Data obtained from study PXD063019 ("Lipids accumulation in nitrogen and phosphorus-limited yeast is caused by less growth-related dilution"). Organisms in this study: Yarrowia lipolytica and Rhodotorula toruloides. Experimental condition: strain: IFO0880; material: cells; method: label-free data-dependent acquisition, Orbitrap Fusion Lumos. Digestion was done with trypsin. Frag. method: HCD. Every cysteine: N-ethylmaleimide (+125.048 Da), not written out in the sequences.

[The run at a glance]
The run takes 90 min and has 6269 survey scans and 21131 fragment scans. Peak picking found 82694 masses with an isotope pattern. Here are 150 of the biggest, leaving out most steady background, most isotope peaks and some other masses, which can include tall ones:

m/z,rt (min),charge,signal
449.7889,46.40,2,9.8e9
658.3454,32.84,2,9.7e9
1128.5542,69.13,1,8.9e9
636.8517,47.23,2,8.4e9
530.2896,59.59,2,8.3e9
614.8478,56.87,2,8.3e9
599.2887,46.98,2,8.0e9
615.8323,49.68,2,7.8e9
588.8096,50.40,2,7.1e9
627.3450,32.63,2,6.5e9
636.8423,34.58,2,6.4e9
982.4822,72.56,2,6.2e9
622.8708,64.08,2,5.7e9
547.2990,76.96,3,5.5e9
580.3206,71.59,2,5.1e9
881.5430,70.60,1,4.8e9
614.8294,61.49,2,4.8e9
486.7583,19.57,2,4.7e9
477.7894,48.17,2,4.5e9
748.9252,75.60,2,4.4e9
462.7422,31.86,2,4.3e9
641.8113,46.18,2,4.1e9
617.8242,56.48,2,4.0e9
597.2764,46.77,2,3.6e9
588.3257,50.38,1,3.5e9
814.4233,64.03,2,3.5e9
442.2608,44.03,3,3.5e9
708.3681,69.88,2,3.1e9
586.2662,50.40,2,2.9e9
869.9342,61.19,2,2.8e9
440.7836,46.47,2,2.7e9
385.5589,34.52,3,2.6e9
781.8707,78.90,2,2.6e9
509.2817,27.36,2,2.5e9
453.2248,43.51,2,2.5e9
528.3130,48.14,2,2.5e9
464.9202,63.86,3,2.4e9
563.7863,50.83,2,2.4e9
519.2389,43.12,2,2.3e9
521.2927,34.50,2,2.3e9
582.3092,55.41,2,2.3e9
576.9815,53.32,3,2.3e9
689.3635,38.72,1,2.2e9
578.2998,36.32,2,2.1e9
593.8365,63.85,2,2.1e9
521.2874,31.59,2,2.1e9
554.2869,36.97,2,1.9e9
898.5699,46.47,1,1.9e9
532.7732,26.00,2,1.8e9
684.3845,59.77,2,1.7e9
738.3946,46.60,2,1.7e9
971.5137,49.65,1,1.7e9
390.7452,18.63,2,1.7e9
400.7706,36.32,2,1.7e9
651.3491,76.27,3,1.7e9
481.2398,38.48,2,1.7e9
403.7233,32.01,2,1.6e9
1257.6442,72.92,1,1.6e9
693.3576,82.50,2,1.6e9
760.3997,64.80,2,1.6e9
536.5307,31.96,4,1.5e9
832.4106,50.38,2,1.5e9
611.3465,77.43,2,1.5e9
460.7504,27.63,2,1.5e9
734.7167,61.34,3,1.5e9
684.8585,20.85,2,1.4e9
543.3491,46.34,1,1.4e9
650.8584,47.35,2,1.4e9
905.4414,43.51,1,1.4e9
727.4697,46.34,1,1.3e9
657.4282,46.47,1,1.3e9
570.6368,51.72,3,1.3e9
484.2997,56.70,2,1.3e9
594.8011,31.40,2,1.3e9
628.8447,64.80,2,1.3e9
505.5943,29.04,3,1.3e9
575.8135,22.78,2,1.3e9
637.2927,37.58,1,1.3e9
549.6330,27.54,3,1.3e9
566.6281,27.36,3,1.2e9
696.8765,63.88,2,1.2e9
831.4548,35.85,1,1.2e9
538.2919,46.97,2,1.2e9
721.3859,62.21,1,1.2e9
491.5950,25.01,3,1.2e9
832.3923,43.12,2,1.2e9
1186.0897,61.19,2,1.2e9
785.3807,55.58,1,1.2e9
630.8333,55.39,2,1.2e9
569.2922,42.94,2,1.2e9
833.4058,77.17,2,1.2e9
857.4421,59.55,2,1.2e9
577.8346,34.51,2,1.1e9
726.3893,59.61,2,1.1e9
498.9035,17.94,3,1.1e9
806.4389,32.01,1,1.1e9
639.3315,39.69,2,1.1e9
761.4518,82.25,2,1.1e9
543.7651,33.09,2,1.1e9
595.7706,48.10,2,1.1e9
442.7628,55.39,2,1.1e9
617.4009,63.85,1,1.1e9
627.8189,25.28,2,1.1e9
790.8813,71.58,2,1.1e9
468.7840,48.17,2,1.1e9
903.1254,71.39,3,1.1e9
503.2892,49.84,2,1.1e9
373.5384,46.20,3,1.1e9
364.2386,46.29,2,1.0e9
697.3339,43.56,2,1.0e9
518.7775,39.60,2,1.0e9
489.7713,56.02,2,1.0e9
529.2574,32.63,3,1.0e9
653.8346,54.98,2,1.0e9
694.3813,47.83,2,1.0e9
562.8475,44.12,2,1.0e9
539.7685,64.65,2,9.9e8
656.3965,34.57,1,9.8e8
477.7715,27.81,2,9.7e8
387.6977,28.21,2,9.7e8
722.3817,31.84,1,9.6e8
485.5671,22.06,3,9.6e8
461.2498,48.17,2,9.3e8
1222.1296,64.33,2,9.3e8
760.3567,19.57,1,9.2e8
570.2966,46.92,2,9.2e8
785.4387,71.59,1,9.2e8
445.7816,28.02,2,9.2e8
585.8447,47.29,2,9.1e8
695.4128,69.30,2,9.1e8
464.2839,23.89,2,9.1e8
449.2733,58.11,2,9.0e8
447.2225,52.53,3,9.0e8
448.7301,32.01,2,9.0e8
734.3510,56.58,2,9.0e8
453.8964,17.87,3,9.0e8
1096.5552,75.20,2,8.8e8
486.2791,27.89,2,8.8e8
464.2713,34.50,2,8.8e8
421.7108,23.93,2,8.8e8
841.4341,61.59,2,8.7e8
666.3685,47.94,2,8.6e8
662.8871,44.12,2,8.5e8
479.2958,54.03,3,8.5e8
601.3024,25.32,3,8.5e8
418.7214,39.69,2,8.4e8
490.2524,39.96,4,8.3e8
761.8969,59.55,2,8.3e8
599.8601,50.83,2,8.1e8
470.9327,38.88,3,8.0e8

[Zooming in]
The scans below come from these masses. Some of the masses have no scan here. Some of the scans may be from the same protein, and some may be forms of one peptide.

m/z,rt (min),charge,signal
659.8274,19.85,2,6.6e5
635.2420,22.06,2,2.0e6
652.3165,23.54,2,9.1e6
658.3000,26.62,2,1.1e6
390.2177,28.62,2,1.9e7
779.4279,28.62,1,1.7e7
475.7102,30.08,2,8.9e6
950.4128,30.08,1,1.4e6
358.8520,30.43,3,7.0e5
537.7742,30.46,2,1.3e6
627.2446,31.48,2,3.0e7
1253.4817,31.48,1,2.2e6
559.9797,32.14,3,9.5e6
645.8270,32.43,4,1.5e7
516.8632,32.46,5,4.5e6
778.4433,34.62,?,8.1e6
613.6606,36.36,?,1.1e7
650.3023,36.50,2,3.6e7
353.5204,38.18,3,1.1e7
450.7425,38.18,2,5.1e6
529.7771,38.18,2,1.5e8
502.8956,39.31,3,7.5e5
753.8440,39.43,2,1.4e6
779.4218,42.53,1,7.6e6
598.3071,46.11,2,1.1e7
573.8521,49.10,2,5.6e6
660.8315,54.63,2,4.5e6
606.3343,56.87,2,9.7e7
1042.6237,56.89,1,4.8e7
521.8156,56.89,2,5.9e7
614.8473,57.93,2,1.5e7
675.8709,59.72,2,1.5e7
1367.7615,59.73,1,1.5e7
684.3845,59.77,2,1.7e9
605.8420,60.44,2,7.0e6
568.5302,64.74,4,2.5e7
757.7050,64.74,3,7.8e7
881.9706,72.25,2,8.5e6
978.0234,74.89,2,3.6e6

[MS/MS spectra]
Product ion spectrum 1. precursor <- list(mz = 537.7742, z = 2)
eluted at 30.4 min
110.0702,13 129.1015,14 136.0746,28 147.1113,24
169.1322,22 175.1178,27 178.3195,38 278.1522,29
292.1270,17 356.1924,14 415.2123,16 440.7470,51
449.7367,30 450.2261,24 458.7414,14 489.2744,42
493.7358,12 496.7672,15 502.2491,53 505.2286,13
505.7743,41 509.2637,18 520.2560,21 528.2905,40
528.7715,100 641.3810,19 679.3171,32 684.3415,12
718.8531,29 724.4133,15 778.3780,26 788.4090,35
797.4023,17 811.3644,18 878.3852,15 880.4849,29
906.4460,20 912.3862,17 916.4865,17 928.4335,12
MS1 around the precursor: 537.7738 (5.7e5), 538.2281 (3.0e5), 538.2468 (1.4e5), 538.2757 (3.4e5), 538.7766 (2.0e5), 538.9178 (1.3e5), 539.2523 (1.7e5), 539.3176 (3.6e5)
Fragment matches: immonium H 110.0702, y1-H2O 129.1015, y1 147.1113, y2 278.1522, y3 415.2123, y7-NH3++ 450.2261, y7++ 458.7414, parent-CH4SO++ 505.7743, y8++ 509.2637, y4 528.2905, parent-H2O++ 528.7715, y5 641.3810, y6-CH4SO 724.4133, y6 788.4090, b7 797.4023, y7 916.4865, b8 928.4335
Top candidate: GTQM[+15.9949]ILHMK
Chance of being right: 99%

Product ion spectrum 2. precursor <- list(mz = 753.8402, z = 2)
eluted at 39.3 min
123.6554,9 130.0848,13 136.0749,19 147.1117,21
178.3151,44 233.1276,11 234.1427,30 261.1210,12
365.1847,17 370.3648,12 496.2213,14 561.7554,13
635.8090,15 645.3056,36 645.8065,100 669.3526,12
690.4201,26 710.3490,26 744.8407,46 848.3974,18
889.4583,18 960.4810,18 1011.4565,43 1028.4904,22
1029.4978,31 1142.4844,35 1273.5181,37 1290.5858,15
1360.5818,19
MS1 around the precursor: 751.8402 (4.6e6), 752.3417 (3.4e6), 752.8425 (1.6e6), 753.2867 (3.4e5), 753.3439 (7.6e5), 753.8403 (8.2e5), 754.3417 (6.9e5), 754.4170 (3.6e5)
Fragment matches: y1-NH3 130.0848, immonium Y 136.0749, y1 147.1117, y2 234.1427, y3 365.1847, y4 496.2213, parent-H2O++ 744.8407, b8 848.3974, b9 1011.4565, b10 1142.4844, b11 1273.5181, b12 1360.5818
Top candidate: LRDASMSSYMMSK
Chance of being right: 85%
Lower-ranked matches: other (prob. 15%)

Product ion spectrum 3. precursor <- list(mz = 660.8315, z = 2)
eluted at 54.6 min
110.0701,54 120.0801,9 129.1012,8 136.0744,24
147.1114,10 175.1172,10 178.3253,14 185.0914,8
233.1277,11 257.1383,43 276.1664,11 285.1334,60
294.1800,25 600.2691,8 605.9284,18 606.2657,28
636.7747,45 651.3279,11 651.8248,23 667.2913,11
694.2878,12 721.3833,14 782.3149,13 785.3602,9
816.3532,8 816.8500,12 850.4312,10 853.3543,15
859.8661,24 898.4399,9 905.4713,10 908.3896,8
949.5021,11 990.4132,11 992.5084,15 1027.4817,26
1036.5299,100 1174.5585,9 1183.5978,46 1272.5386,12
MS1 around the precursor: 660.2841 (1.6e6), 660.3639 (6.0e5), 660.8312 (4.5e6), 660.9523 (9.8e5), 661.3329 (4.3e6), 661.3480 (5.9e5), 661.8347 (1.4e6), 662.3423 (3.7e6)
Fragment matches: immonium H 110.0701, immonium F 120.0801, y1-H2O 129.1012, y1 147.1114, a2 257.1383, b2 285.1334, y2 294.1800, b5 600.2691, parent-H2O++ 651.8248, y6 721.3833, b7 785.3602, y7 850.4312, b8 898.4399, y8 949.5021, b9 1027.4817, y9 1036.5299, b10 1174.5585, y10 1183.5978
Top candidate: HFSVEGQLEFK
Chance of being right: 99%

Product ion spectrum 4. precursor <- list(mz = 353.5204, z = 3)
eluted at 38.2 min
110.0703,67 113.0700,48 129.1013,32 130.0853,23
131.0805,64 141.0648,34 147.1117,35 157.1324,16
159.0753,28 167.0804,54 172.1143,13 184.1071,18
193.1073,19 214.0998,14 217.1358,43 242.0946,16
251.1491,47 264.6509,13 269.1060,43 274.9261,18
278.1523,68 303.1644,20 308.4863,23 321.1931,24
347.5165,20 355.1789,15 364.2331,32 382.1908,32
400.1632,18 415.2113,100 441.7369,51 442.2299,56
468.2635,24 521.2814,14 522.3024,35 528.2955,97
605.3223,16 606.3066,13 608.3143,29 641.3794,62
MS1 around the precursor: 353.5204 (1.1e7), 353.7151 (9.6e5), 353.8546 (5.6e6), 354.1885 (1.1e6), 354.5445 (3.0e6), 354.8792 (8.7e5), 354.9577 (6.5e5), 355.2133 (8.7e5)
Compared with scan 1, the neutral mass is about 15.99 Da lighter. The peaks in common include that scan's y1, y2, y3, y4 and y5.
Fragment matches: immonium H 110.0703, y1-H2O 129.1013, y1-NH3 130.0853, a2 131.0805, b2-H2O 141.0648, y1 147.1117, b2 159.0753, internal LH 251.1491, y4++ 264.6509, internal HM 269.1060, y2 278.1523, y5++ 321.1931, parent-H2O+++ 347.5165, internal ILH 364.2331, internal LHM 382.1908, b4-H2O 400.1632, y3 415.2113, y7-NH3++ 442.2299, y4 528.2955, y5 641.3794
Top candidate: GTQMILHMK
Chance of being right: 99%

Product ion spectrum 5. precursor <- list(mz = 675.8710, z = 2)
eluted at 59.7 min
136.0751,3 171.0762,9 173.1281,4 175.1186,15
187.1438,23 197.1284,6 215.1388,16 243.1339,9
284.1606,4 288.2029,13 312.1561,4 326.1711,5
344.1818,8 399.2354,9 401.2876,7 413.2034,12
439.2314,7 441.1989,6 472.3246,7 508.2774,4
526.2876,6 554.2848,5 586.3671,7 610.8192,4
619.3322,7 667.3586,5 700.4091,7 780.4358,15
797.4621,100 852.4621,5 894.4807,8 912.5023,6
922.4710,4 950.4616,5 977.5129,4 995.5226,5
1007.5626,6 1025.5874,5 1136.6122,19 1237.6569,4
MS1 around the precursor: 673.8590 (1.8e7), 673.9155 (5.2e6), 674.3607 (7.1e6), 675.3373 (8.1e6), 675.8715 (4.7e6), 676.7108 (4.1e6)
Fragment matches: y1 175.1186, a2 187.1438, b2-H2O 197.1284, b2 215.1388, internal LE 243.1339, y2 288.2029, b3-H2O 326.1711, b3 344.1818, y7++ 399.2354, y3 401.2876, y8-NH3++ 439.2314, y4 472.3246, a5 526.2876, b5 554.2848, y5 586.3671, parent-NH3++ 667.3586, y6 700.4091, y7-NH3 780.4358, y7 797.4621, y8 894.4807, b9 950.4616, y9 1007.5626, y10 1136.6122
Top candidate: TLEIN[-17.0265]PNNAIIR
Chance of being right: 75%
Lower-ranked matches: other (prob. 25%)

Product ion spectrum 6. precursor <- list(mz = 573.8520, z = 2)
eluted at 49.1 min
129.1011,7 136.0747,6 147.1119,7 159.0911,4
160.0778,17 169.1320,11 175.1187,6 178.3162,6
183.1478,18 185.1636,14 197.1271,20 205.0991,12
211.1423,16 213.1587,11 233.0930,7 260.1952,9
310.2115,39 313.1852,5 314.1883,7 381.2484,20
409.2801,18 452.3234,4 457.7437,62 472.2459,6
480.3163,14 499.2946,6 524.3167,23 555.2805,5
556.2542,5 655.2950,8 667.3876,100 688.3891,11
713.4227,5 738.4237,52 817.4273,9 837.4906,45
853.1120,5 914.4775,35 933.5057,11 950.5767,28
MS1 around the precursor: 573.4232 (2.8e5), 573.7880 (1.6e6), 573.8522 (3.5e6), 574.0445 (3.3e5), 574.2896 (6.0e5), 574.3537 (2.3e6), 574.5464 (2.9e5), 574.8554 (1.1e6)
Fragment matches: a2 169.1320, y1 175.1187, internal PI-CO 183.1478, internal IV-CO 185.1636, b2 197.1271, internal PI 211.1423, internal IV 213.1587, b3 310.2115, internal PIVA 381.2484, b4 409.2801, a5 452.3234, b5 480.3163, y5 499.2946, y11++ 524.3167, y7 667.3876, y8 738.4237, y9 837.4906, y10 950.5767
Top candidate: VPIVAPAPGVAR
Chance of being right: 99%

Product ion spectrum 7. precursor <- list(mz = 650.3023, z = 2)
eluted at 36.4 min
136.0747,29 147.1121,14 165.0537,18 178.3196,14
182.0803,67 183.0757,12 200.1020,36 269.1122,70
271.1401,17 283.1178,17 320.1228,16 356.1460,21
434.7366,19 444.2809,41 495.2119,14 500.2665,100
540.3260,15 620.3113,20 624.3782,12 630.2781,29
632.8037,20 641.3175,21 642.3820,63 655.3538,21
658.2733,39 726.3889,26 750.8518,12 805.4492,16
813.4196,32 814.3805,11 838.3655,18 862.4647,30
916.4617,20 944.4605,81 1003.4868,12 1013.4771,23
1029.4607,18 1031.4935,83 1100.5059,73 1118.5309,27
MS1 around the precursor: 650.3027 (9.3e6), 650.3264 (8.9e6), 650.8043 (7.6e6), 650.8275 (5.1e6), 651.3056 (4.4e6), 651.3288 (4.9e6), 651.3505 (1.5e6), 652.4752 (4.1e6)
Fragment matches: immonium Y 136.0747, y1 182.0803, b2-NH3 183.0757, b2 200.1020, y2 269.1122, b3 271.1401, y3 356.1460, b5 540.3260, b6 655.3538, b7 726.3889, b8 813.4196, a9 916.4617, b9 944.4605, b10-H2O 1013.4771, y9 1029.4607, b10 1031.4935, y10 1100.5059, b11 1118.5309
Top candidate: AQALRDASMSSY
Chance of being right: 99%

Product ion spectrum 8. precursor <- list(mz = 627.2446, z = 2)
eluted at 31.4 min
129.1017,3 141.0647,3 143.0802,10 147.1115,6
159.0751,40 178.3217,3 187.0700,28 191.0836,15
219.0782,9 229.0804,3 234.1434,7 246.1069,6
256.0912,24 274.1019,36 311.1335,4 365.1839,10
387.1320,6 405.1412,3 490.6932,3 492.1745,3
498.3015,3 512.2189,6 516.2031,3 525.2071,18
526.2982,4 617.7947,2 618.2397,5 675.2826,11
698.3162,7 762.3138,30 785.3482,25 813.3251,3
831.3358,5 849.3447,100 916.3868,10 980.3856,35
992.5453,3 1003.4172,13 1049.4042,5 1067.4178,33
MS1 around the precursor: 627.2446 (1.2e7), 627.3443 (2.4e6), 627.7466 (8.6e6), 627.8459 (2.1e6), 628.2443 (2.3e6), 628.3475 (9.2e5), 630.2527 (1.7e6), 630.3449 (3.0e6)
Compared with scan 2, the neutral mass is about 253.19 Da lighter. The peaks in common include scan 2's y1, y2 and y3.
Fragment matches: y1-H2O 129.1017, y1 147.1115, a2 159.0751, b2 187.0700, internal SM-CO 191.0836, internal SM 219.0782, y2 234.1434, a3 246.1069, b3-H2O 256.0912, b3 274.1019, y3 365.1839, b4-H2O 387.1320, b4 405.1412, y8++ 490.6932, b5 492.1745, y4 512.2189, y9-H2O++ 525.2071, parent-H2O++ 618.2397, y5 675.2826, y6-CH4SO 698.3162, y6 762.3138, y7-CH4SO 785.3482, y7-H2O 831.3358, y7 849.3447, y8-CH4SO 916.3868, y8 980.3856, y9-CH4SO 1003.4172, y9-H2O 1049.4042, y9 1067.4178
Top candidate: DASMSSYM[+15.9949]MSK
Chance of being right: 95%

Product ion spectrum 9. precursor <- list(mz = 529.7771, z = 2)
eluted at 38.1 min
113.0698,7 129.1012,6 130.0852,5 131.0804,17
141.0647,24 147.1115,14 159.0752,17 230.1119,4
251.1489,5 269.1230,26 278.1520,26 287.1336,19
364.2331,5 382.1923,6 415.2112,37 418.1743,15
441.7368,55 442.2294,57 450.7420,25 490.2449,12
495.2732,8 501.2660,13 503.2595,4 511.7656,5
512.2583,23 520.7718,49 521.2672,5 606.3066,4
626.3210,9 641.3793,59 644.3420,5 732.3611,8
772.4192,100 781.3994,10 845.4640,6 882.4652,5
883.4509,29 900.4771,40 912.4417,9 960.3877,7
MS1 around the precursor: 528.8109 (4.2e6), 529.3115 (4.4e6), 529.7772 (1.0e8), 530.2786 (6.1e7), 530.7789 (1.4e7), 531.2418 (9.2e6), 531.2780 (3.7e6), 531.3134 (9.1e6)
The same neutral mass as scan 4, at another charge and at about the same time. Recurring here: that scan's b2, y1, y2, y3 and y5.
Fragment matches: y1-H2O 129.1012, y1-NH3 130.0852, a2 131.0804, b2-H2O 141.0647, y1 147.1115, b2 159.0752, internal TQ 230.1119, internal LH 251.1489, b3-H2O 269.1230, y2 278.1520, b3 287.1336, internal ILH 364.2331, internal LHM 382.1923, y3 415.2112, b4 418.1743, y7-NH3++ 442.2294, y7++ 450.7420, internal MILH 495.2732, y8++ 501.2660, parent-H2O++ 520.7718, parent-NH3++ 521.2672, y5 641.3793, b6 644.3420, y6 772.4192, b7 781.3994, y7-NH3 883.4509, y7 900.4771, b8 912.4417
Top candidate: GTQMILHMK
Chance of being right: 99%

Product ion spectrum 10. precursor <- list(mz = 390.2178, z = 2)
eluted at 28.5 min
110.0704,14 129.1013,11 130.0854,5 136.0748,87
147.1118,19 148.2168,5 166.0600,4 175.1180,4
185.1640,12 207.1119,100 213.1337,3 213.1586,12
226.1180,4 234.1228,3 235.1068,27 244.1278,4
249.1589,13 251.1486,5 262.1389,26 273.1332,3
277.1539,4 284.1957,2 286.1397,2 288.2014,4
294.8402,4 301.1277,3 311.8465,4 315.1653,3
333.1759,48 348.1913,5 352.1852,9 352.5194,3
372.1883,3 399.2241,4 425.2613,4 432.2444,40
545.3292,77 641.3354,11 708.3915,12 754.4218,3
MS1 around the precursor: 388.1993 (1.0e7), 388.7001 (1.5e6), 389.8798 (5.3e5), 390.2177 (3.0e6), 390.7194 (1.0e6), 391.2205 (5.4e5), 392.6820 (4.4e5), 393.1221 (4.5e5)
Fragment matches: y1-H2O 129.1013, y1-NH3 130.0854, immonium Y 136.0748, y1 147.1118, internal LV-CO 185.1640, a2 207.1119, internal LV 213.1586, b2 235.1068, y2-H2O 244.1278, internal YL-CO 249.1589, y2 262.1389, internal YL 277.1539, internal LVA 284.1957, internal VAD 286.1397, y3-H2O 315.1653, y3 333.1759, b3 348.1913, internal LVAD 399.2241, y4 432.2444, y5 545.3292, y6 708.3915
Top candidate: AYLVADK
Chance of being right: 99%

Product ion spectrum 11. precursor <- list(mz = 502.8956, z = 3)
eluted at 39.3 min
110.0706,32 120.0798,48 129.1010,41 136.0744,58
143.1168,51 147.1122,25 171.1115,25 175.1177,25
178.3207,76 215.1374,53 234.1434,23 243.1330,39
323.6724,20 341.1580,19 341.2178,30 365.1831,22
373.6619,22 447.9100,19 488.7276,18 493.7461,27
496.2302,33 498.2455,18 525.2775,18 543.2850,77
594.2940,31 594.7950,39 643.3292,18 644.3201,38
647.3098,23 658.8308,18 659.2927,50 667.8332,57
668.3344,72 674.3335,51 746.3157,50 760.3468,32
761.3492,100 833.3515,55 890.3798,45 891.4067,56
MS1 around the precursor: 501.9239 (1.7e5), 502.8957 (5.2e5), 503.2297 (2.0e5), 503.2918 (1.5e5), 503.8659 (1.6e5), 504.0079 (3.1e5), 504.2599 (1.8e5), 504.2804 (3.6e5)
Same neutral mass as scan 2, in a different charge state and at about the same time. Shared peaks include scan 2's y1, y2 and y3.
Fragment matches: y1-H2O 129.1010, immonium Y 136.0744, y1 147.1122, y2 234.1434, y3 365.1831, y6++ 373.6619, b5-H2O 525.2775, b5 543.2850, y5 659.2927, b6 674.3335, y6 746.3157, b7 761.3492, y7 833.3515
Top candidate: LRDASMSSYMMSK
Chance of being right: 99%

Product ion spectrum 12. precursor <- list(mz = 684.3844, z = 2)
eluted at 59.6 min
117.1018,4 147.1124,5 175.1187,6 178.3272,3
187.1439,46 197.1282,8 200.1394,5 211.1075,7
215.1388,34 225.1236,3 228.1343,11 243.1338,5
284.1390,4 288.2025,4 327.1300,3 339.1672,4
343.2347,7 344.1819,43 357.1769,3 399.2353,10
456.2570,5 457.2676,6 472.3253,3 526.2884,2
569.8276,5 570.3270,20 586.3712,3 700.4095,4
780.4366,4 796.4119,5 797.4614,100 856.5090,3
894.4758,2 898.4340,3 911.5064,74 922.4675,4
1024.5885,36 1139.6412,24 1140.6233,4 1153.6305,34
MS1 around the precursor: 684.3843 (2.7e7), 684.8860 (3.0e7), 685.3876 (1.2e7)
Fragment matches: y1 175.1187, a2 187.1439, b2-H2O 197.1282, internal IN-CO 200.1394, b2 215.1388, internal LE-H2O 225.1236, internal IN 228.1343, internal LE 243.1338, y2 288.2025, internal EIN-H2O 339.1672, b3 344.1819, internal EIN 357.1769, y7++ 399.2353, y8++ 456.2570, b4 457.2676, y4 472.3253, y5 586.3712, y6 700.4095, y7-NH3 780.4366, y7 797.4614, y8-NH3 894.4758, y8 911.5064, y9 1024.5885, y10 1153.6305
Top candidate: TLEINPNNAIIR
Chance of being right: 99%

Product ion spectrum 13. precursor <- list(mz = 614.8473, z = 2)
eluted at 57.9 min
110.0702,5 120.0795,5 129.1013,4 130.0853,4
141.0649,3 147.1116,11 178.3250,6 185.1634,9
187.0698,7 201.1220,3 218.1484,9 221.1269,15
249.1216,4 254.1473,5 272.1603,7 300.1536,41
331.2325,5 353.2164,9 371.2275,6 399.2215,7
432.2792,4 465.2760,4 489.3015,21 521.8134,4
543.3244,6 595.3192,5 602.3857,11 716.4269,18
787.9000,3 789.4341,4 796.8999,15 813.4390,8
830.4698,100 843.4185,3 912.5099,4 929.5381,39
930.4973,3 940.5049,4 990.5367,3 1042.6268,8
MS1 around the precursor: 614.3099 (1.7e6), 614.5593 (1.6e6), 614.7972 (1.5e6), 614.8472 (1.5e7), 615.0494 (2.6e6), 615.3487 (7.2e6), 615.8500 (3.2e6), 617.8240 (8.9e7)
Fragment matches: y1-H2O 129.1013, y1-NH3 130.0853, y1 147.1116, b2 187.0698, y2-NH3 201.1220, y2 218.1484, a3 272.1603, b3 300.1536, y3 331.2325, a4 371.2275, b4 399.2215, y4 432.2792, y9++ 465.2760, y5 489.3015, y10++ 521.8134, y6 602.3857, y7 716.4269, y8-NH3 813.4390, y8 830.4698, y9-NH3 912.5099, y9 929.5381, y10 1042.6268
Top candidate: ADLVNNLGTIAK
Chance of being right: 99%

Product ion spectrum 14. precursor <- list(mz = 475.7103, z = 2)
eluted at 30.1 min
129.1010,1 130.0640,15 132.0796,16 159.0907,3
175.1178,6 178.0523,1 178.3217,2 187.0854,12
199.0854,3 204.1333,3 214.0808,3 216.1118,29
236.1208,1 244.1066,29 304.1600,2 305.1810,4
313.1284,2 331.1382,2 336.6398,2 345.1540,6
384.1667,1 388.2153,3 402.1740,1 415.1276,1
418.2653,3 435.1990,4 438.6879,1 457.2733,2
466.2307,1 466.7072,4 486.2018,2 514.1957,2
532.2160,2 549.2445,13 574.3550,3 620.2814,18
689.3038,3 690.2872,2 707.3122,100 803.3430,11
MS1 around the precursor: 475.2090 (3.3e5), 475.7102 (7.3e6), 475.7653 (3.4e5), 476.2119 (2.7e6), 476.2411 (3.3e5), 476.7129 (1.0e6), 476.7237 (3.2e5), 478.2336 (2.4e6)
Fragment matches: immonium W 159.0907, y1 175.1178, a2 216.1118, b2 244.1066, y2 304.1600, b3-H2O 313.1284, b3 331.1382, y6-H2O++ 345.1540, b4-H2O 384.1667, b4 402.1740, y3 435.1990, y7-NH3++ 438.6879, parent-H2O++ 466.7072, y4-NH3 532.2160, y4 549.2445, y5 620.2814, y6-H2O 689.3038, y6-NH3 690.2872, y6 707.3122
Top candidate: GWSANMER
Chance of being right: 99%

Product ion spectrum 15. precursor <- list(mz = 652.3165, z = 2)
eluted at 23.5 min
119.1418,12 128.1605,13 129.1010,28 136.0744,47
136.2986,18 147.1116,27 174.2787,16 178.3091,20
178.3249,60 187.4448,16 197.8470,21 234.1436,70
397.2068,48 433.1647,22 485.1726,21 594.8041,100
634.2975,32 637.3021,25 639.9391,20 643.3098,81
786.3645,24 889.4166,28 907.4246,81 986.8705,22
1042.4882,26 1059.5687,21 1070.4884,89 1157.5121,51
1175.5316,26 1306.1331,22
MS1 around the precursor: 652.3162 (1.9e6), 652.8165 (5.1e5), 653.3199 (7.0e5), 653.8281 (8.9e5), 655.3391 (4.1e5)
Fragment matches: y1-H2O 129.1010, immonium Y 136.0744, y1 147.1116, y2 234.1436, y3 397.2068, y10++ 594.8041, parent-H2O++ 643.3098, y7 786.3645, b8-H2O 889.4166, b8 907.4246, a9 1042.4882, b9 1070.4884, b10 1157.5121
Top candidate: DRFVNSSTYSK
Chance of being right: 85%
Lower-ranked matches: other (prob. 15%)

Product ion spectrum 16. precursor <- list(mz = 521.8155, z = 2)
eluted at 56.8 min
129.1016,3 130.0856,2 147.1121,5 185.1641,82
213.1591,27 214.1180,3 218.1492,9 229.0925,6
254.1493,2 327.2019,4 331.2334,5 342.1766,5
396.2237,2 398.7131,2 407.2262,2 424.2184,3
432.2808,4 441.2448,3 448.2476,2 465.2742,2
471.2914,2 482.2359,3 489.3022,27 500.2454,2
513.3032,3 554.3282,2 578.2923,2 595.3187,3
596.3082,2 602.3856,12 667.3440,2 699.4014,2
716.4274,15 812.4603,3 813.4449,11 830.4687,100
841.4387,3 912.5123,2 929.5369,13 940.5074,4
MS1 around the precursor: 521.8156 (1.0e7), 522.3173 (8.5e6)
Against scan 13, the neutral mass is about 186.06 Da lighter. Recurring here: scan 13's y3, y4, y5, y6, y7, y8, y9 and y9++. Shifted by that mass: scan 13's b4 to 213.1591 (b2 here).
Fragment matches: y1-H2O 129.1016, y1-NH3 130.0856, y1 147.1121, a2 185.1641, b2 213.1591, internal VN 214.1180, y2 218.1492, internal NN 229.0925, b3 327.2019, y3 331.2334, internal NNL 342.1766, y8-NH3++ 407.2262, b4-NH3 424.2184, y4 432.2808, b4 441.2448, y9++ 465.2742, y5-H2O 471.2914, y5 489.3022, parent-NH3++ 513.3032, b5 554.3282, y6 602.3856, y7-NH3 699.4014, y7 716.4274, y8-H2O 812.4603, y8-NH3 813.4449, y8 830.4687, y9-NH3 912.5123, y9 929.5369
Top candidate: LVNNLGTIAK
Chance of being right: 99%

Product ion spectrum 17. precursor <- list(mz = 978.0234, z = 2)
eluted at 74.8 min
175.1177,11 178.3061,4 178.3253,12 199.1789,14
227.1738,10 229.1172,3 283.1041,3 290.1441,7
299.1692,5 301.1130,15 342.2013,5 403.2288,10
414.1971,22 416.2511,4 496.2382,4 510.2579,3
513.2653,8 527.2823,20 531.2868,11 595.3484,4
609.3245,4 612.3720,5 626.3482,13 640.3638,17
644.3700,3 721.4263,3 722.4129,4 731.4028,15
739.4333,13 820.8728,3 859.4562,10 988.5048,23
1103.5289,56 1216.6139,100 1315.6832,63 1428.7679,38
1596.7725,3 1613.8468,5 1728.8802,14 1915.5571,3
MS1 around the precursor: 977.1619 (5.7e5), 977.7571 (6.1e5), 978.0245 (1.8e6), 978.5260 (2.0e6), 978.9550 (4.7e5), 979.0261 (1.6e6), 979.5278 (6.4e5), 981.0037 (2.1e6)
Fragment matches: y1 175.1177, a2 199.1789, b2 227.1738, internal ID 229.1172, y2 290.1441, internal GQL 299.1692, internal DGQ 301.1130, b3 342.2013, y3 403.2288, internal IDGQ 414.1971, b5-NH3 510.2579, b5 527.2823, y4 531.2868, a6 612.3720, b6 640.3638, y5 644.3700, b7-H2O 721.4263, b7-NH3 722.4129, y6 731.4028, b7 739.4333, y7 859.4562, y8 988.5048, y9 1103.5289, y10 1216.6139, y11 1315.6832, y12 1428.7679, y14 1613.8468, y15 1728.8802
Top candidate: IIDGQLVLDEQSLQIDR
Chance of being right: 99%

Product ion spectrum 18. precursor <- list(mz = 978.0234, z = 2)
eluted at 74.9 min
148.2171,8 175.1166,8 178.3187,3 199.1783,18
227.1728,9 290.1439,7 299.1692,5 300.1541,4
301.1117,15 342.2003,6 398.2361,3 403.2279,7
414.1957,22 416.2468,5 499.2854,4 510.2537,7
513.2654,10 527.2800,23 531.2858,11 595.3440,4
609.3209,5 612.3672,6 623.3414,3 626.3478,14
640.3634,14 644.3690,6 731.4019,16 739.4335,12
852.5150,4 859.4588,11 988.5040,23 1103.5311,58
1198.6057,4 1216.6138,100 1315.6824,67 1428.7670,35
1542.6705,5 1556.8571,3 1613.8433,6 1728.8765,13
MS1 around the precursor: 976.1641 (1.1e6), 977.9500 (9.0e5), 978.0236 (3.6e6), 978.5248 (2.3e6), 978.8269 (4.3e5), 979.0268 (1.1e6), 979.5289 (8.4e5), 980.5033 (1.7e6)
The same precursor as scan 17 and at about the same time. The peaks in common include that scan's y7, y8, y9, y10, y11, y12, y14 and y15.
Fragment matches: y1 175.1166, a2 199.1783, b2 227.1728, y2 290.1439, internal GQL 299.1692, internal DGQ 301.1117, b3 342.2003, internal GQLV 398.2361, y3 403.2279, internal IDGQ 414.1957, a5 499.2854, b5-NH3 510.2537, b5 527.2800, y4 531.2858, a6 612.3672, b6-NH3 623.3414, b6 640.3634, y5 644.3690, y6 731.4019, b7 739.4335, b8 852.5150, y7 859.4588, y8 988.5040, y9 1103.5311, y10-H2O 1198.6057, y10 1216.6138, y11 1315.6824, y12 1428.7670, y14 1613.8433, y15 1728.8765
Top candidate: IIDGQLVLDEQSLQIDR
Chance of being right: 99%

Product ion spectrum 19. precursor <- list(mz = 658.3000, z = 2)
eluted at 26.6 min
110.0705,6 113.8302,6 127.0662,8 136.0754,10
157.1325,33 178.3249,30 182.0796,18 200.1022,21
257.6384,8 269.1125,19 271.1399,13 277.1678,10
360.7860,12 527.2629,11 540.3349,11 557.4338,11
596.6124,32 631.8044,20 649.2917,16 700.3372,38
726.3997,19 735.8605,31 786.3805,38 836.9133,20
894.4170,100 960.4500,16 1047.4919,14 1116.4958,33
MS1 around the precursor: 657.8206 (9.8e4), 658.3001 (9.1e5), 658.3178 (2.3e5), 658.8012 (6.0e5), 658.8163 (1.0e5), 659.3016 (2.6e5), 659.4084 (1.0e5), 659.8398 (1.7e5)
Compared with scan 7, the neutral mass is about 16.00 Da heavier. The peaks in common include scan 7's b2, b3, b5, b7, y1 and y2. Moved by the same mass: that scan's b9 to 960.4500, b10 to 1047.4919, y10 to 1116.4958.
Fragment matches: immonium Y 136.0754, y1 182.0796, b2 200.1022, y2 269.1125, b3 271.1399, b5 540.3349, parent-H2O++ 649.2917, b7 726.3997, b9 960.4500, b10 1047.4919, y10 1116.4958
Top candidate: AQALRDASM[+15.9949]SSY
Chance of being right: 99%

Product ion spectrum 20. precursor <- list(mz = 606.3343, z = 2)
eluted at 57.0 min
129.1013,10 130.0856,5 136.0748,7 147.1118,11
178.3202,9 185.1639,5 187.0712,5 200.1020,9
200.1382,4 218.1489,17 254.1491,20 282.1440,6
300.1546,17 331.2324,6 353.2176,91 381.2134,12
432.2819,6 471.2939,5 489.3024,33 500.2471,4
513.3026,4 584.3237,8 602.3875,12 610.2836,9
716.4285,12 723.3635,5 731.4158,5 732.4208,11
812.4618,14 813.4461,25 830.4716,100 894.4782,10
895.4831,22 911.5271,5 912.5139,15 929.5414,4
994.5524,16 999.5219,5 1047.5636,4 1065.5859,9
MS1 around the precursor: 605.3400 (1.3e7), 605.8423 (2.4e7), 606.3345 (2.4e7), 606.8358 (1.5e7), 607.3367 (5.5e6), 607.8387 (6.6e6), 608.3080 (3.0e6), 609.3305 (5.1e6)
Compared with scan 13, this peptide measures about 17.03 Da lighter. The peaks in common include that scan's b3, y1, y2, y3, y4, y5, y6 and y7. Moved by the same mass, divided by the ion's charge: that scan's y8 to 813.4461, y9 to 912.5139, y10++ to 513.3026.
Fragment matches: y1-H2O 129.1013, y1-NH3 130.0856, y1 147.1118, b2 187.0712, y2-H2O 200.1382, y2 218.1489, b3-H2O 282.1440, b3 300.1546, y3 331.2324, b4-H2O 381.2134, y4 432.2819, y5-H2O 471.2939, y5 489.3024, y10++ 513.3026, y6 602.3875, b6 610.2836, y7 716.4285, b7 723.3635, y8 813.4461, y9-NH3 895.4831, y9 912.5139
Top candidate: ADLVN[-17.0265]NLGTIAK
Chance of being right: 55%
Lower-ranked matches: other (prob. 45%)

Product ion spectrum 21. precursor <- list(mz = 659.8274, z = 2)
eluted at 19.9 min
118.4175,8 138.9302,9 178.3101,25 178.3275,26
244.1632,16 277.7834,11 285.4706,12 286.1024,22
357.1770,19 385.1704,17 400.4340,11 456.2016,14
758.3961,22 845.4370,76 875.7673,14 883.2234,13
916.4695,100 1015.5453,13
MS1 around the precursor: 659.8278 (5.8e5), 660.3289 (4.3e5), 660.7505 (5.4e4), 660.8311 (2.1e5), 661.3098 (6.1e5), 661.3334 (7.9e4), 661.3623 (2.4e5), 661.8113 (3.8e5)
Fragment matches: y2 244.1632, b3-H2O 286.1024, b4-H2O 385.1704, b5-H2O 456.2016, y8 758.3961, y9 845.4370, y10 916.4695, y11 1015.5453
Top candidate: ESSVASSTAGPTPK
Chance of being right: 90%

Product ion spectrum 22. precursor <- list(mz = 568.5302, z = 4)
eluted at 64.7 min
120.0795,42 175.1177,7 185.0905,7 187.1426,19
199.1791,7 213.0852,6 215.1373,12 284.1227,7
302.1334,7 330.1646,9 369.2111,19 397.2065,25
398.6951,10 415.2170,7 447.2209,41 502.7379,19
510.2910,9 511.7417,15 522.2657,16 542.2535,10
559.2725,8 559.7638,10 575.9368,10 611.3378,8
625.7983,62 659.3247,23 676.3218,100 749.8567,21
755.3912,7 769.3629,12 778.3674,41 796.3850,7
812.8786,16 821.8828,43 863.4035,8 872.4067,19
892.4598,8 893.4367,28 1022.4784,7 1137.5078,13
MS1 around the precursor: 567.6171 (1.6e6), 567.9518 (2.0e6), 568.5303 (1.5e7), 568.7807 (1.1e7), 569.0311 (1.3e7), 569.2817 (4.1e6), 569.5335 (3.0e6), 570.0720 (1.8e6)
Fragment matches: immonium F 120.0795, y1 175.1177, internal LT-CO 187.1426, b2-H2O 213.0852, internal LT 215.1373, b3-H2O 284.1227, b3 302.1334, y5++ 330.1646, b4-H2O 397.2065, y6++ 398.6951, b4 415.2170, y7++ 447.2209, y8-H2O++ 502.7379, b5-H2O 510.2910, y8++ 511.7417, y4 522.2657, b6-H2O 611.3378, y10++ 625.7983, y5 659.3247, y11++ 676.3218, y12++ 749.8567, b8-H2O 755.3912, y13-H2O++ 769.3629, y13++ 778.3674, y6 796.3850, y14-H2O++ 812.8786, y14++ 821.8828, y15-H2O++ 863.4035, y15++ 872.4067, y7 893.4367, y8 1022.4784, y9 1137.5078
Top candidate: ETALLTSGFTLDEPHHFAER
Chance of being right: 99%

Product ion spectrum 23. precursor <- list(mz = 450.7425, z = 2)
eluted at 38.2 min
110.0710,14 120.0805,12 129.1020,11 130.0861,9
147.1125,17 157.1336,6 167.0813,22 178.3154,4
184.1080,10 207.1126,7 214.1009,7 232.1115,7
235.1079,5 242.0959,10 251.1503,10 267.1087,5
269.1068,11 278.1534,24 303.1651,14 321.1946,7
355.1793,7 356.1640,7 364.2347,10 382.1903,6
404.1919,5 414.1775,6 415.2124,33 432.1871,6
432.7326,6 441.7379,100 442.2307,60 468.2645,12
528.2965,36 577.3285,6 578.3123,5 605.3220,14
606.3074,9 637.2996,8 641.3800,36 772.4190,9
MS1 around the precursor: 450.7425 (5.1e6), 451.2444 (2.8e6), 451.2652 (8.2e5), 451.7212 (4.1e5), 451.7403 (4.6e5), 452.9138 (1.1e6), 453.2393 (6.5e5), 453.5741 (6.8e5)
Against scan 4, the neutral mass is about 158.07 Da lighter. The two peak together, so the shorter may have broken off the longer in the ion source. Recurring here: scan 4's y1, y2, y3, y4, y5 and y5++.
Fragment matches: immonium H 110.0710, y1-H2O 129.1020, y1-NH3 130.0861, y1 147.1125, a2 232.1115, b2-H2O 242.0959, internal LH 251.1503, internal HM 269.1068, y2 278.1534, b5-H2O++ 303.1651, y5++ 321.1946, b3-H2O 355.1793, b3-NH3 356.1640, internal ILH 364.2347, internal LHM 382.1903, y3 415.2124, parent-H2O++ 441.7379, parent-NH3++ 442.2307, b4-H2O 468.2645, y4 528.2965, b5-H2O 605.3220, b5-NH3 606.3074, y5 641.3800, y6 772.4190
Top candidate: QMILHMK
Chance of being right: 99%

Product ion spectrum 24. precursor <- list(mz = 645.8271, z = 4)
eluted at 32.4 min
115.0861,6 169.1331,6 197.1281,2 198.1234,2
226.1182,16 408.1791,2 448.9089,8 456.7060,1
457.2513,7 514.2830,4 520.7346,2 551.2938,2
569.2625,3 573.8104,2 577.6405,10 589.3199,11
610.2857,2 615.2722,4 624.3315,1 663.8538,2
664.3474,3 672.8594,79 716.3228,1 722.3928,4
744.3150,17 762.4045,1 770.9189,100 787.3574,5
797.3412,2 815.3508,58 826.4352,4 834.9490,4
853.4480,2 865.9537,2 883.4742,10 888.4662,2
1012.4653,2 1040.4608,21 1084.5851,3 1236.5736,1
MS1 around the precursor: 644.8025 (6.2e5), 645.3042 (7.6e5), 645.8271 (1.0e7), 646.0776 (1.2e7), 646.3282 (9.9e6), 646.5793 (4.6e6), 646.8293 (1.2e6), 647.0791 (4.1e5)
Fragment matches: internal PV-CO 169.1331, internal PV 197.1281, internal PQ-CO 198.1234, internal PQ 226.1182, b7++ 408.1791, y13+++ 448.9089, b8++ 456.7060, y5 457.2513, y15+++ 514.2830, b9++ 520.7346, b10++ 569.2625, y11++ 573.8104, y17+++ 589.3199, b11-NH3++ 610.2857, b5 615.2722, y12++ 624.3315, y13-H2O++ 663.8538, y13-NH3++ 664.3474, y13++ 672.8594, a6 716.3228, y14++ 722.3928, b6 744.3150, y15-NH3++ 762.4045, y15++ 770.9189, a7 787.3574, b7-H2O 797.3412, b7 815.3508, y16-NH3++ 826.4352, y16++ 834.9490, y9 853.4480, y17++ 883.4742, a9 1012.4653, b9 1040.4608, b11 1236.5736
Top candidate: RVDEDEAPQPVPTHRPLADGGAPR
Chance of being right: 90%

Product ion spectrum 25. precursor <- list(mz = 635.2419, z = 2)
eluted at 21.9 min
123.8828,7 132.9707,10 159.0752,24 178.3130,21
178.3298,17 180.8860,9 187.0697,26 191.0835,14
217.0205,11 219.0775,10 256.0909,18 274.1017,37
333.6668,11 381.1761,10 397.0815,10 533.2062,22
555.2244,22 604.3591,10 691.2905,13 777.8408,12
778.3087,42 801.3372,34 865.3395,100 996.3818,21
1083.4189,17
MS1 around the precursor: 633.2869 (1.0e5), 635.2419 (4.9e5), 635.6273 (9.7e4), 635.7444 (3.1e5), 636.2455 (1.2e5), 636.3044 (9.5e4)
Compared with scan 8, this peptide measures about 15.99 Da heavier. Recurring here: scan 8's b2 and b3. Shifted by that mass: scan 8's y3 to 381.1761, y5 to 691.2905, y6 to 778.3087, y7 to 865.3395, y8 to 996.3818.
Fragment matches: a2 159.0752, b2 187.0697, internal SM-CO 191.0835, internal SM 219.0775, b3-H2O 256.0909, b3 274.1017, y3 381.1761, y9-H2O++ 533.2062, y5 691.2905, y6 778.3087, y7-CH4SO 801.3372, y7 865.3395, y8 996.3818, y9 1083.4189
Top candidate: DASMSSYM[+15.9949]M[+15.9949]SK
Chance of being right: 99%

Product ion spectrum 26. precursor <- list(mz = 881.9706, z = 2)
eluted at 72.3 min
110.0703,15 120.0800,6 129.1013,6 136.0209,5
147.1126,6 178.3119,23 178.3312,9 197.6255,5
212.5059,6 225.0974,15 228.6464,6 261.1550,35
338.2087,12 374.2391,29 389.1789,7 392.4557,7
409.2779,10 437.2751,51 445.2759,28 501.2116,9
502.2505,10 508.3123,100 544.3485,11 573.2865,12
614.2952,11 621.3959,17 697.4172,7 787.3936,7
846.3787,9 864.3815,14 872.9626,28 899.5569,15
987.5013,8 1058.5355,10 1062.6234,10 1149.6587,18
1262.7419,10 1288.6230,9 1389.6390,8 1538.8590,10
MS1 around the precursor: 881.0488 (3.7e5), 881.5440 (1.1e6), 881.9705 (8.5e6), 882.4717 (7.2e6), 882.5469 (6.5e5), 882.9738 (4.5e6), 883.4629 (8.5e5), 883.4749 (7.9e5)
Fragment matches: immonium H 110.0703, immonium F 120.0800, y1-H2O 129.1013, y1 147.1126, b2 225.0974, b4 501.2116, b5 614.2952, b7-H2O 846.3787, b7 864.3815, parent-H2O++ 872.9626, y8 899.5569, y9 1062.6234, y10 1149.6587, y11 1262.7419, y13 1538.8590
Top candidate: HSEFISYPIQLVTTK
Chance of being right: 90%

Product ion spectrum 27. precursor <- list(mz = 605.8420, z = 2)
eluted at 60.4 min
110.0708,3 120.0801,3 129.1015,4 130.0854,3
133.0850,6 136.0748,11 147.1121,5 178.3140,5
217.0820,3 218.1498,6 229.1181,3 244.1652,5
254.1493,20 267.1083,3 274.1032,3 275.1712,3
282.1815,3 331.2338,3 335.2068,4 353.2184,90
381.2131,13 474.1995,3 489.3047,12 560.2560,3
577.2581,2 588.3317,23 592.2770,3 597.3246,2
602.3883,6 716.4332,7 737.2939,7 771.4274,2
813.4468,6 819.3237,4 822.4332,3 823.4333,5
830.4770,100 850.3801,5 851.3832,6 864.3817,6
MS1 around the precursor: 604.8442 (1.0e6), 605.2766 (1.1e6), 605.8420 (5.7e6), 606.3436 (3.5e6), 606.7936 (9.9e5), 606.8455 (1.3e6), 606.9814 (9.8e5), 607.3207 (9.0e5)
Compared with scan 13, the neutral mass is about 18.01 Da lighter. The peaks in common include that scan's y1, y2, y3, y5, y6, y7 and y8. Moved by the same mass: that scan's b4 to 381.2131.
Fragment matches: y1-H2O 129.1015, y1-NH3 130.0854, y1 147.1121, y2 218.1498, a3 254.1493, y3 331.2338, a4 353.2184, b4 381.2131, y5 489.3047, b6-NH3 592.2770, parent-NH3++ 597.3246, y6 602.3883, y7 716.4332, y8-NH3 813.4468, y8 830.4770
Top candidate: AD[-18.0106]LVNNLGTIAK
Chance of being right: 85%
Lower-ranked matches: other (prob. 15%)

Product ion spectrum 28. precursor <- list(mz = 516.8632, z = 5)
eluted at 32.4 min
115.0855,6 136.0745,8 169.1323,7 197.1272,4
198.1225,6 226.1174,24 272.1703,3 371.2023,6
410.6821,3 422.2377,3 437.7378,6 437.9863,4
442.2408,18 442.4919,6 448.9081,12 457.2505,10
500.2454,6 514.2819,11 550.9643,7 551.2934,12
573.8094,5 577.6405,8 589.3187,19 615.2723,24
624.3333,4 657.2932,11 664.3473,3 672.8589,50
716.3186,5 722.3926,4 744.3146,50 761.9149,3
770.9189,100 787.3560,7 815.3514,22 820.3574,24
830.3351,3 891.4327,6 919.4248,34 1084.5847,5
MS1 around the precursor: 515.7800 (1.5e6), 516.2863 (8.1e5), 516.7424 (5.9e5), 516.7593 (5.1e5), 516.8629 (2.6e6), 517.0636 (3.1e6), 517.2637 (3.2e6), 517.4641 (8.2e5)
Same neutral mass as scan 24, in a different charge state and at about the same time. Recurring here: scan 24's y11++, y12++, y13++, y13+++, y14++, y15++, y15+++ and y17+++.
Fragment matches: internal PV-CO 169.1323, internal PV 197.1272, internal PQ-CO 198.1225, internal PQ 226.1174, y2 272.1703, b3 371.2023, internal PQPV 422.2377, y13+++ 448.9081, y5 457.2505, b4 500.2454, y15+++ 514.2819, y11++ 573.8094, y17+++ 589.3187, b5 615.2723, y12++ 624.3333, y13-NH3++ 664.3473, y13++ 672.8589, a6 716.3186, y14++ 722.3926, b6 744.3146, y15-H2O++ 761.9149, y15++ 770.9189, a7 787.3560, b7 815.3514
Top candidate: RVDEDEAPQPVPTHRPLADGGAPR
Chance of being right: 99%

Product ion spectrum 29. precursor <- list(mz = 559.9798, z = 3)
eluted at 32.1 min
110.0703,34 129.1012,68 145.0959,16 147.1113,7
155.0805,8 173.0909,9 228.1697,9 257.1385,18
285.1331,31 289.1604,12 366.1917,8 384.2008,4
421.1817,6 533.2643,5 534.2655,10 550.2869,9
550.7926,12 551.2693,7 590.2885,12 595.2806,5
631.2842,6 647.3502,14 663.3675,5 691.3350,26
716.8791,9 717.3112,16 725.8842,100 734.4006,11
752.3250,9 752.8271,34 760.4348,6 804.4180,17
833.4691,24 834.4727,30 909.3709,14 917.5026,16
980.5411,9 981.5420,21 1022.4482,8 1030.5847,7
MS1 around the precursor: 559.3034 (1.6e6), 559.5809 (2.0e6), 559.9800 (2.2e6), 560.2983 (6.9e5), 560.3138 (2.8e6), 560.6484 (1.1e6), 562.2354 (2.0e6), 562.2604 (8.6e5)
Fragment matches: immonium H 110.0703, y1-H2O 129.1012, y1 147.1113, y4-NH3++ 173.0909, b2 228.1697, internal PGEH 421.1817, y6 533.2643, internal PGEHL 534.2655, y7 590.2885, internal PGEHLL 647.3502, y8 691.3350, y15-H2O++ 716.8791, y15++ 725.8842, y9 804.4180, y10 917.5026, y11 1030.5847
Top candidate: VKPGEHLLITGGNGTGK
Chance of being right: 99%
Probably mixed in: HFVALSTNTK/2 at m/z 559.30, with b2 285.1331, b3 384.2008, y6 663.3675, y7 734.4006, y8 833.4691, y9 980.5411

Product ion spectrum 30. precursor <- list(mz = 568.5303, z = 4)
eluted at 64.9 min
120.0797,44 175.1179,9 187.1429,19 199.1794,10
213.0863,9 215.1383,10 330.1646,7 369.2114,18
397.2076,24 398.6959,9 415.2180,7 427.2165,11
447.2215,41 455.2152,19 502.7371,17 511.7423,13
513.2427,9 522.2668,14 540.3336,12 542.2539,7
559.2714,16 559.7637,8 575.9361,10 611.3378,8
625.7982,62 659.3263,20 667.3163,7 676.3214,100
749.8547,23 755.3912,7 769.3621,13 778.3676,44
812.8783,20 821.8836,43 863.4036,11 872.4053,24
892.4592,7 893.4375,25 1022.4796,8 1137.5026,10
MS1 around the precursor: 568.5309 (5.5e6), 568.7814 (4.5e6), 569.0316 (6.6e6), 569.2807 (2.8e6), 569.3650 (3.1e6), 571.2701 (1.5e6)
The same precursor as scan 22 and at about the same time. The peaks in common include that scan's y8++, y9, y10++, y11++, y12++, y13++, y14++ and y15++.
Fragment matches: immonium F 120.0797, y1 175.1179, internal LT-CO 187.1429, b2-H2O 213.0863, internal LT 215.1383, y5++ 330.1646, b4-H2O 397.2076, y6++ 398.6959, b4 415.2180, y7++ 447.2215, internal LDEP 455.2152, y8-H2O++ 502.7371, y8++ 511.7423, y4 522.2668, b6-H2O 611.3378, y10++ 625.7982, y5 659.3263, y11-H2O++ 667.3163, y11++ 676.3214, y12++ 749.8547, b8-H2O 755.3912, y13-H2O++ 769.3621, y13++ 778.3676, y14-H2O++ 812.8783, y14++ 821.8836, y15-H2O++ 863.4036, y15++ 872.4053, y7 893.4375, y8 1022.4796, y9 1137.5026
Top candidate: ETALLTSGFTLDEPHHFAER
Chance of being right: 99%

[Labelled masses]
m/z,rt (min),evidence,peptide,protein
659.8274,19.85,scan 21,ESSVASSTAGPTPK,BY PROTMAP: gi|342321017|gb|EGU12955.1| Proteophosphoglycan ppg4 [Rhodotorula glutinis ATCC 204091] (A0A0K3CBH1)
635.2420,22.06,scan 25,DASMSSYM[+15.9949]M[+15.9949]SK,Hsp90 protein-domain containing protein (A0A2S9ZWY4)
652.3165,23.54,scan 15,DRFVNSSTYSK,BY PROTMAP: gi|342321017|gb|EGU12955.1| Proteophosphoglycan ppg4 [Rhodotorula glutinis ATCC 204091] (A0A0K3CBH1)
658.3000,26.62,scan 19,AQALRDASM[+15.9949]SSY,Hsp90 protein-domain containing protein (A0A2S9ZWY4)
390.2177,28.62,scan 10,AYLVADK,Hsp90 protein-domain containing protein (A0A2S9ZWY4)
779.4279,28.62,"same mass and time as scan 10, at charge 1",AYLVADK,Hsp90 protein-domain containing protein (A0A2S9ZWY4)
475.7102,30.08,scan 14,GWSANMER,Hsp90 protein-domain containing protein (A0A2S9ZWY4)
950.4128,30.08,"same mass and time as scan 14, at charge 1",GWSANMER,Hsp90 protein-domain containing protein (A0A2S9ZWY4)
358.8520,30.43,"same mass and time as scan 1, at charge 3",GTQM[+15.9949]ILHMK,Hsp90 protein-domain containing protein (A0A2S9ZWY4)
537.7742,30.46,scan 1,GTQM[+15.9949]ILHMK,Hsp90 protein-domain containing protein (A0A2S9ZWY4)
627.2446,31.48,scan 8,DASMSSYM[+15.9949]MSK,Hsp90 protein-domain containing protein (A0A2S9ZWY4)
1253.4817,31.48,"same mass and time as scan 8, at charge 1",DASMSSYM[+15.9949]MSK,Hsp90 protein-domain containing protein (A0A2S9ZWY4)
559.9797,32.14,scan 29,VKPGEHLLITGGNGTGK,ABC transporter transmembrane region 2-domain containing protein (A0A0K3CLL2)
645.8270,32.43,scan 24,RVDEDEAPQPVPTHRPLADGGAPR,BY PROTMAP: gi|342321017|gb|EGU12955.1| Proteophosphoglycan ppg4 [Rhodotorula glutinis ATCC 204091] (A0A0K3CBH1)
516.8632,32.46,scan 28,RVDEDEAPQPVPTHRPLADGGAPR,BY PROTMAP: gi|342321017|gb|EGU12955.1| Proteophosphoglycan ppg4 [Rhodotorula glutinis ATCC 204091] (A0A0K3CBH1)
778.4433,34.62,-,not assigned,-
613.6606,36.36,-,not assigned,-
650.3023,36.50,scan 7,AQALRDASMSSY,Hsp90 protein-domain containing protein (A0A2S9ZWY4)
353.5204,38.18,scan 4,GTQMILHMK,Hsp90 protein-domain containing protein (A0A2S9ZWY4)
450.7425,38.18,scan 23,QMILHMK,Hsp90 protein-domain containing protein (A0A2S9ZWY4)
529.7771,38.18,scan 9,GTQMILHMK,Hsp90 protein-domain containing protein (A0A2S9ZWY4)
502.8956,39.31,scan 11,LRDASMSSYMMSK,Hsp90 protein-domain containing protein (A0A2S9ZWY4)
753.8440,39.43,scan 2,LRDASMSSYMMSK,Hsp90 protein-domain containing protein (A0A2S9ZWY4)
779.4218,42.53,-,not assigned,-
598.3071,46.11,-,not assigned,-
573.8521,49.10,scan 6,VPIVAPAPGVAR,ABC transporter transmembrane region 2-domain containing protein (A0A0K3CLL2)
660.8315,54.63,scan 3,HFSVEGQLEFK,Hsp90 protein-domain containing protein (A0A2S9ZWY4)
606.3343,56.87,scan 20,ADLVN[-17.0265]NLGTIAK (uncertain),"Hsp90 protein-domain containing protein (A0A2S9ZWY4), if the peptide is right"
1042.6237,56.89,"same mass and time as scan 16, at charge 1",LVNNLGTIAK,Hsp90 protein-domain containing protein (A0A2S9ZWY4)
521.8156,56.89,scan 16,LVNNLGTIAK,Hsp90 protein-domain containing protein (A0A2S9ZWY4)
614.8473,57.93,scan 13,ADLVNNLGTIAK,Hsp90 protein-domain containing protein (A0A2S9ZWY4)
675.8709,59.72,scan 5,TLEIN[-17.0265]PNNAIIR (uncertain),"Hsp90 protein-domain containing protein (A0A2S9ZWY4), if the peptide is right"
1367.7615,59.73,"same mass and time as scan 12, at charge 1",TLEINPNNAIIR,Hsp90 protein-domain containing protein (A0A2S9ZWY4)
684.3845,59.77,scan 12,TLEINPNNAIIR,Hsp90 protein-domain containing protein (A0A2S9ZWY4)
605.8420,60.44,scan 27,AD[-18.0106]LVNNLGTIAK,Hsp90 protein-domain containing protein (A0A2S9ZWY4)
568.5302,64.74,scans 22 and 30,ETALLTSGFTLDEPHHFAER,Hsp90 protein-domain containing protein (A0A2S9ZWY4)
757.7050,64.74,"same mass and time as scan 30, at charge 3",ETALLTSGFTLDEPHHFAER,Hsp90 protein-domain containing protein (A0A2S9ZWY4)
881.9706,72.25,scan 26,HSEFISYPIQLVTTK,Hsp90 protein-domain containing protein (A0A2S9ZWY4)
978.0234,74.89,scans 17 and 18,IIDGQLVLDEQSLQIDR,BY PROTMAP: gi|342321017|gb|EGU12955.1| Proteophosphoglycan ppg4 [Rhodotorula glutinis ATCC 204091] (A0A0K3CBH1)

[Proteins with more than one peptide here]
- Scans 1, 2, 3, 4, 7, 8, 9, 10, 11, 12, 13, 14, 16, 19, 22, 23, 25, 26, 27 and 30: 13 peptides of Hsp90 protein-domain containing protein (AAT19DRAFT_11492, A0A2S9ZWY4). These scans cover residues 186-197, 226-232, 269-277, 296-310, 395-405, 672-679, 683-698, 700-711 and 735-754 of its 797 residues. Scans 5 and 20 may belong here too.
- Scans 6 and 29: 2 peptides of ABC transporter transmembrane region 2-domain containing protein (FGENESH: predicted gene_10.295, A0A0K3CLL2). These scans cover residues 543-554 and 567-583 of its 797 residues.
- Scans 15, 17, 18, 21, 24 and 28: 4 peptides of BY PROTMAP: gi|342321017|gb|EGU12955.1| Proteophosphoglycan ppg4 [Rhodotorula glutinis ATCC 204091] (FGENESH: predicted gene_5.505, A0A0K3CBH1). These scans cover residues 238-261, 345-358, 930-946 and 965-975 of its 1171 residues.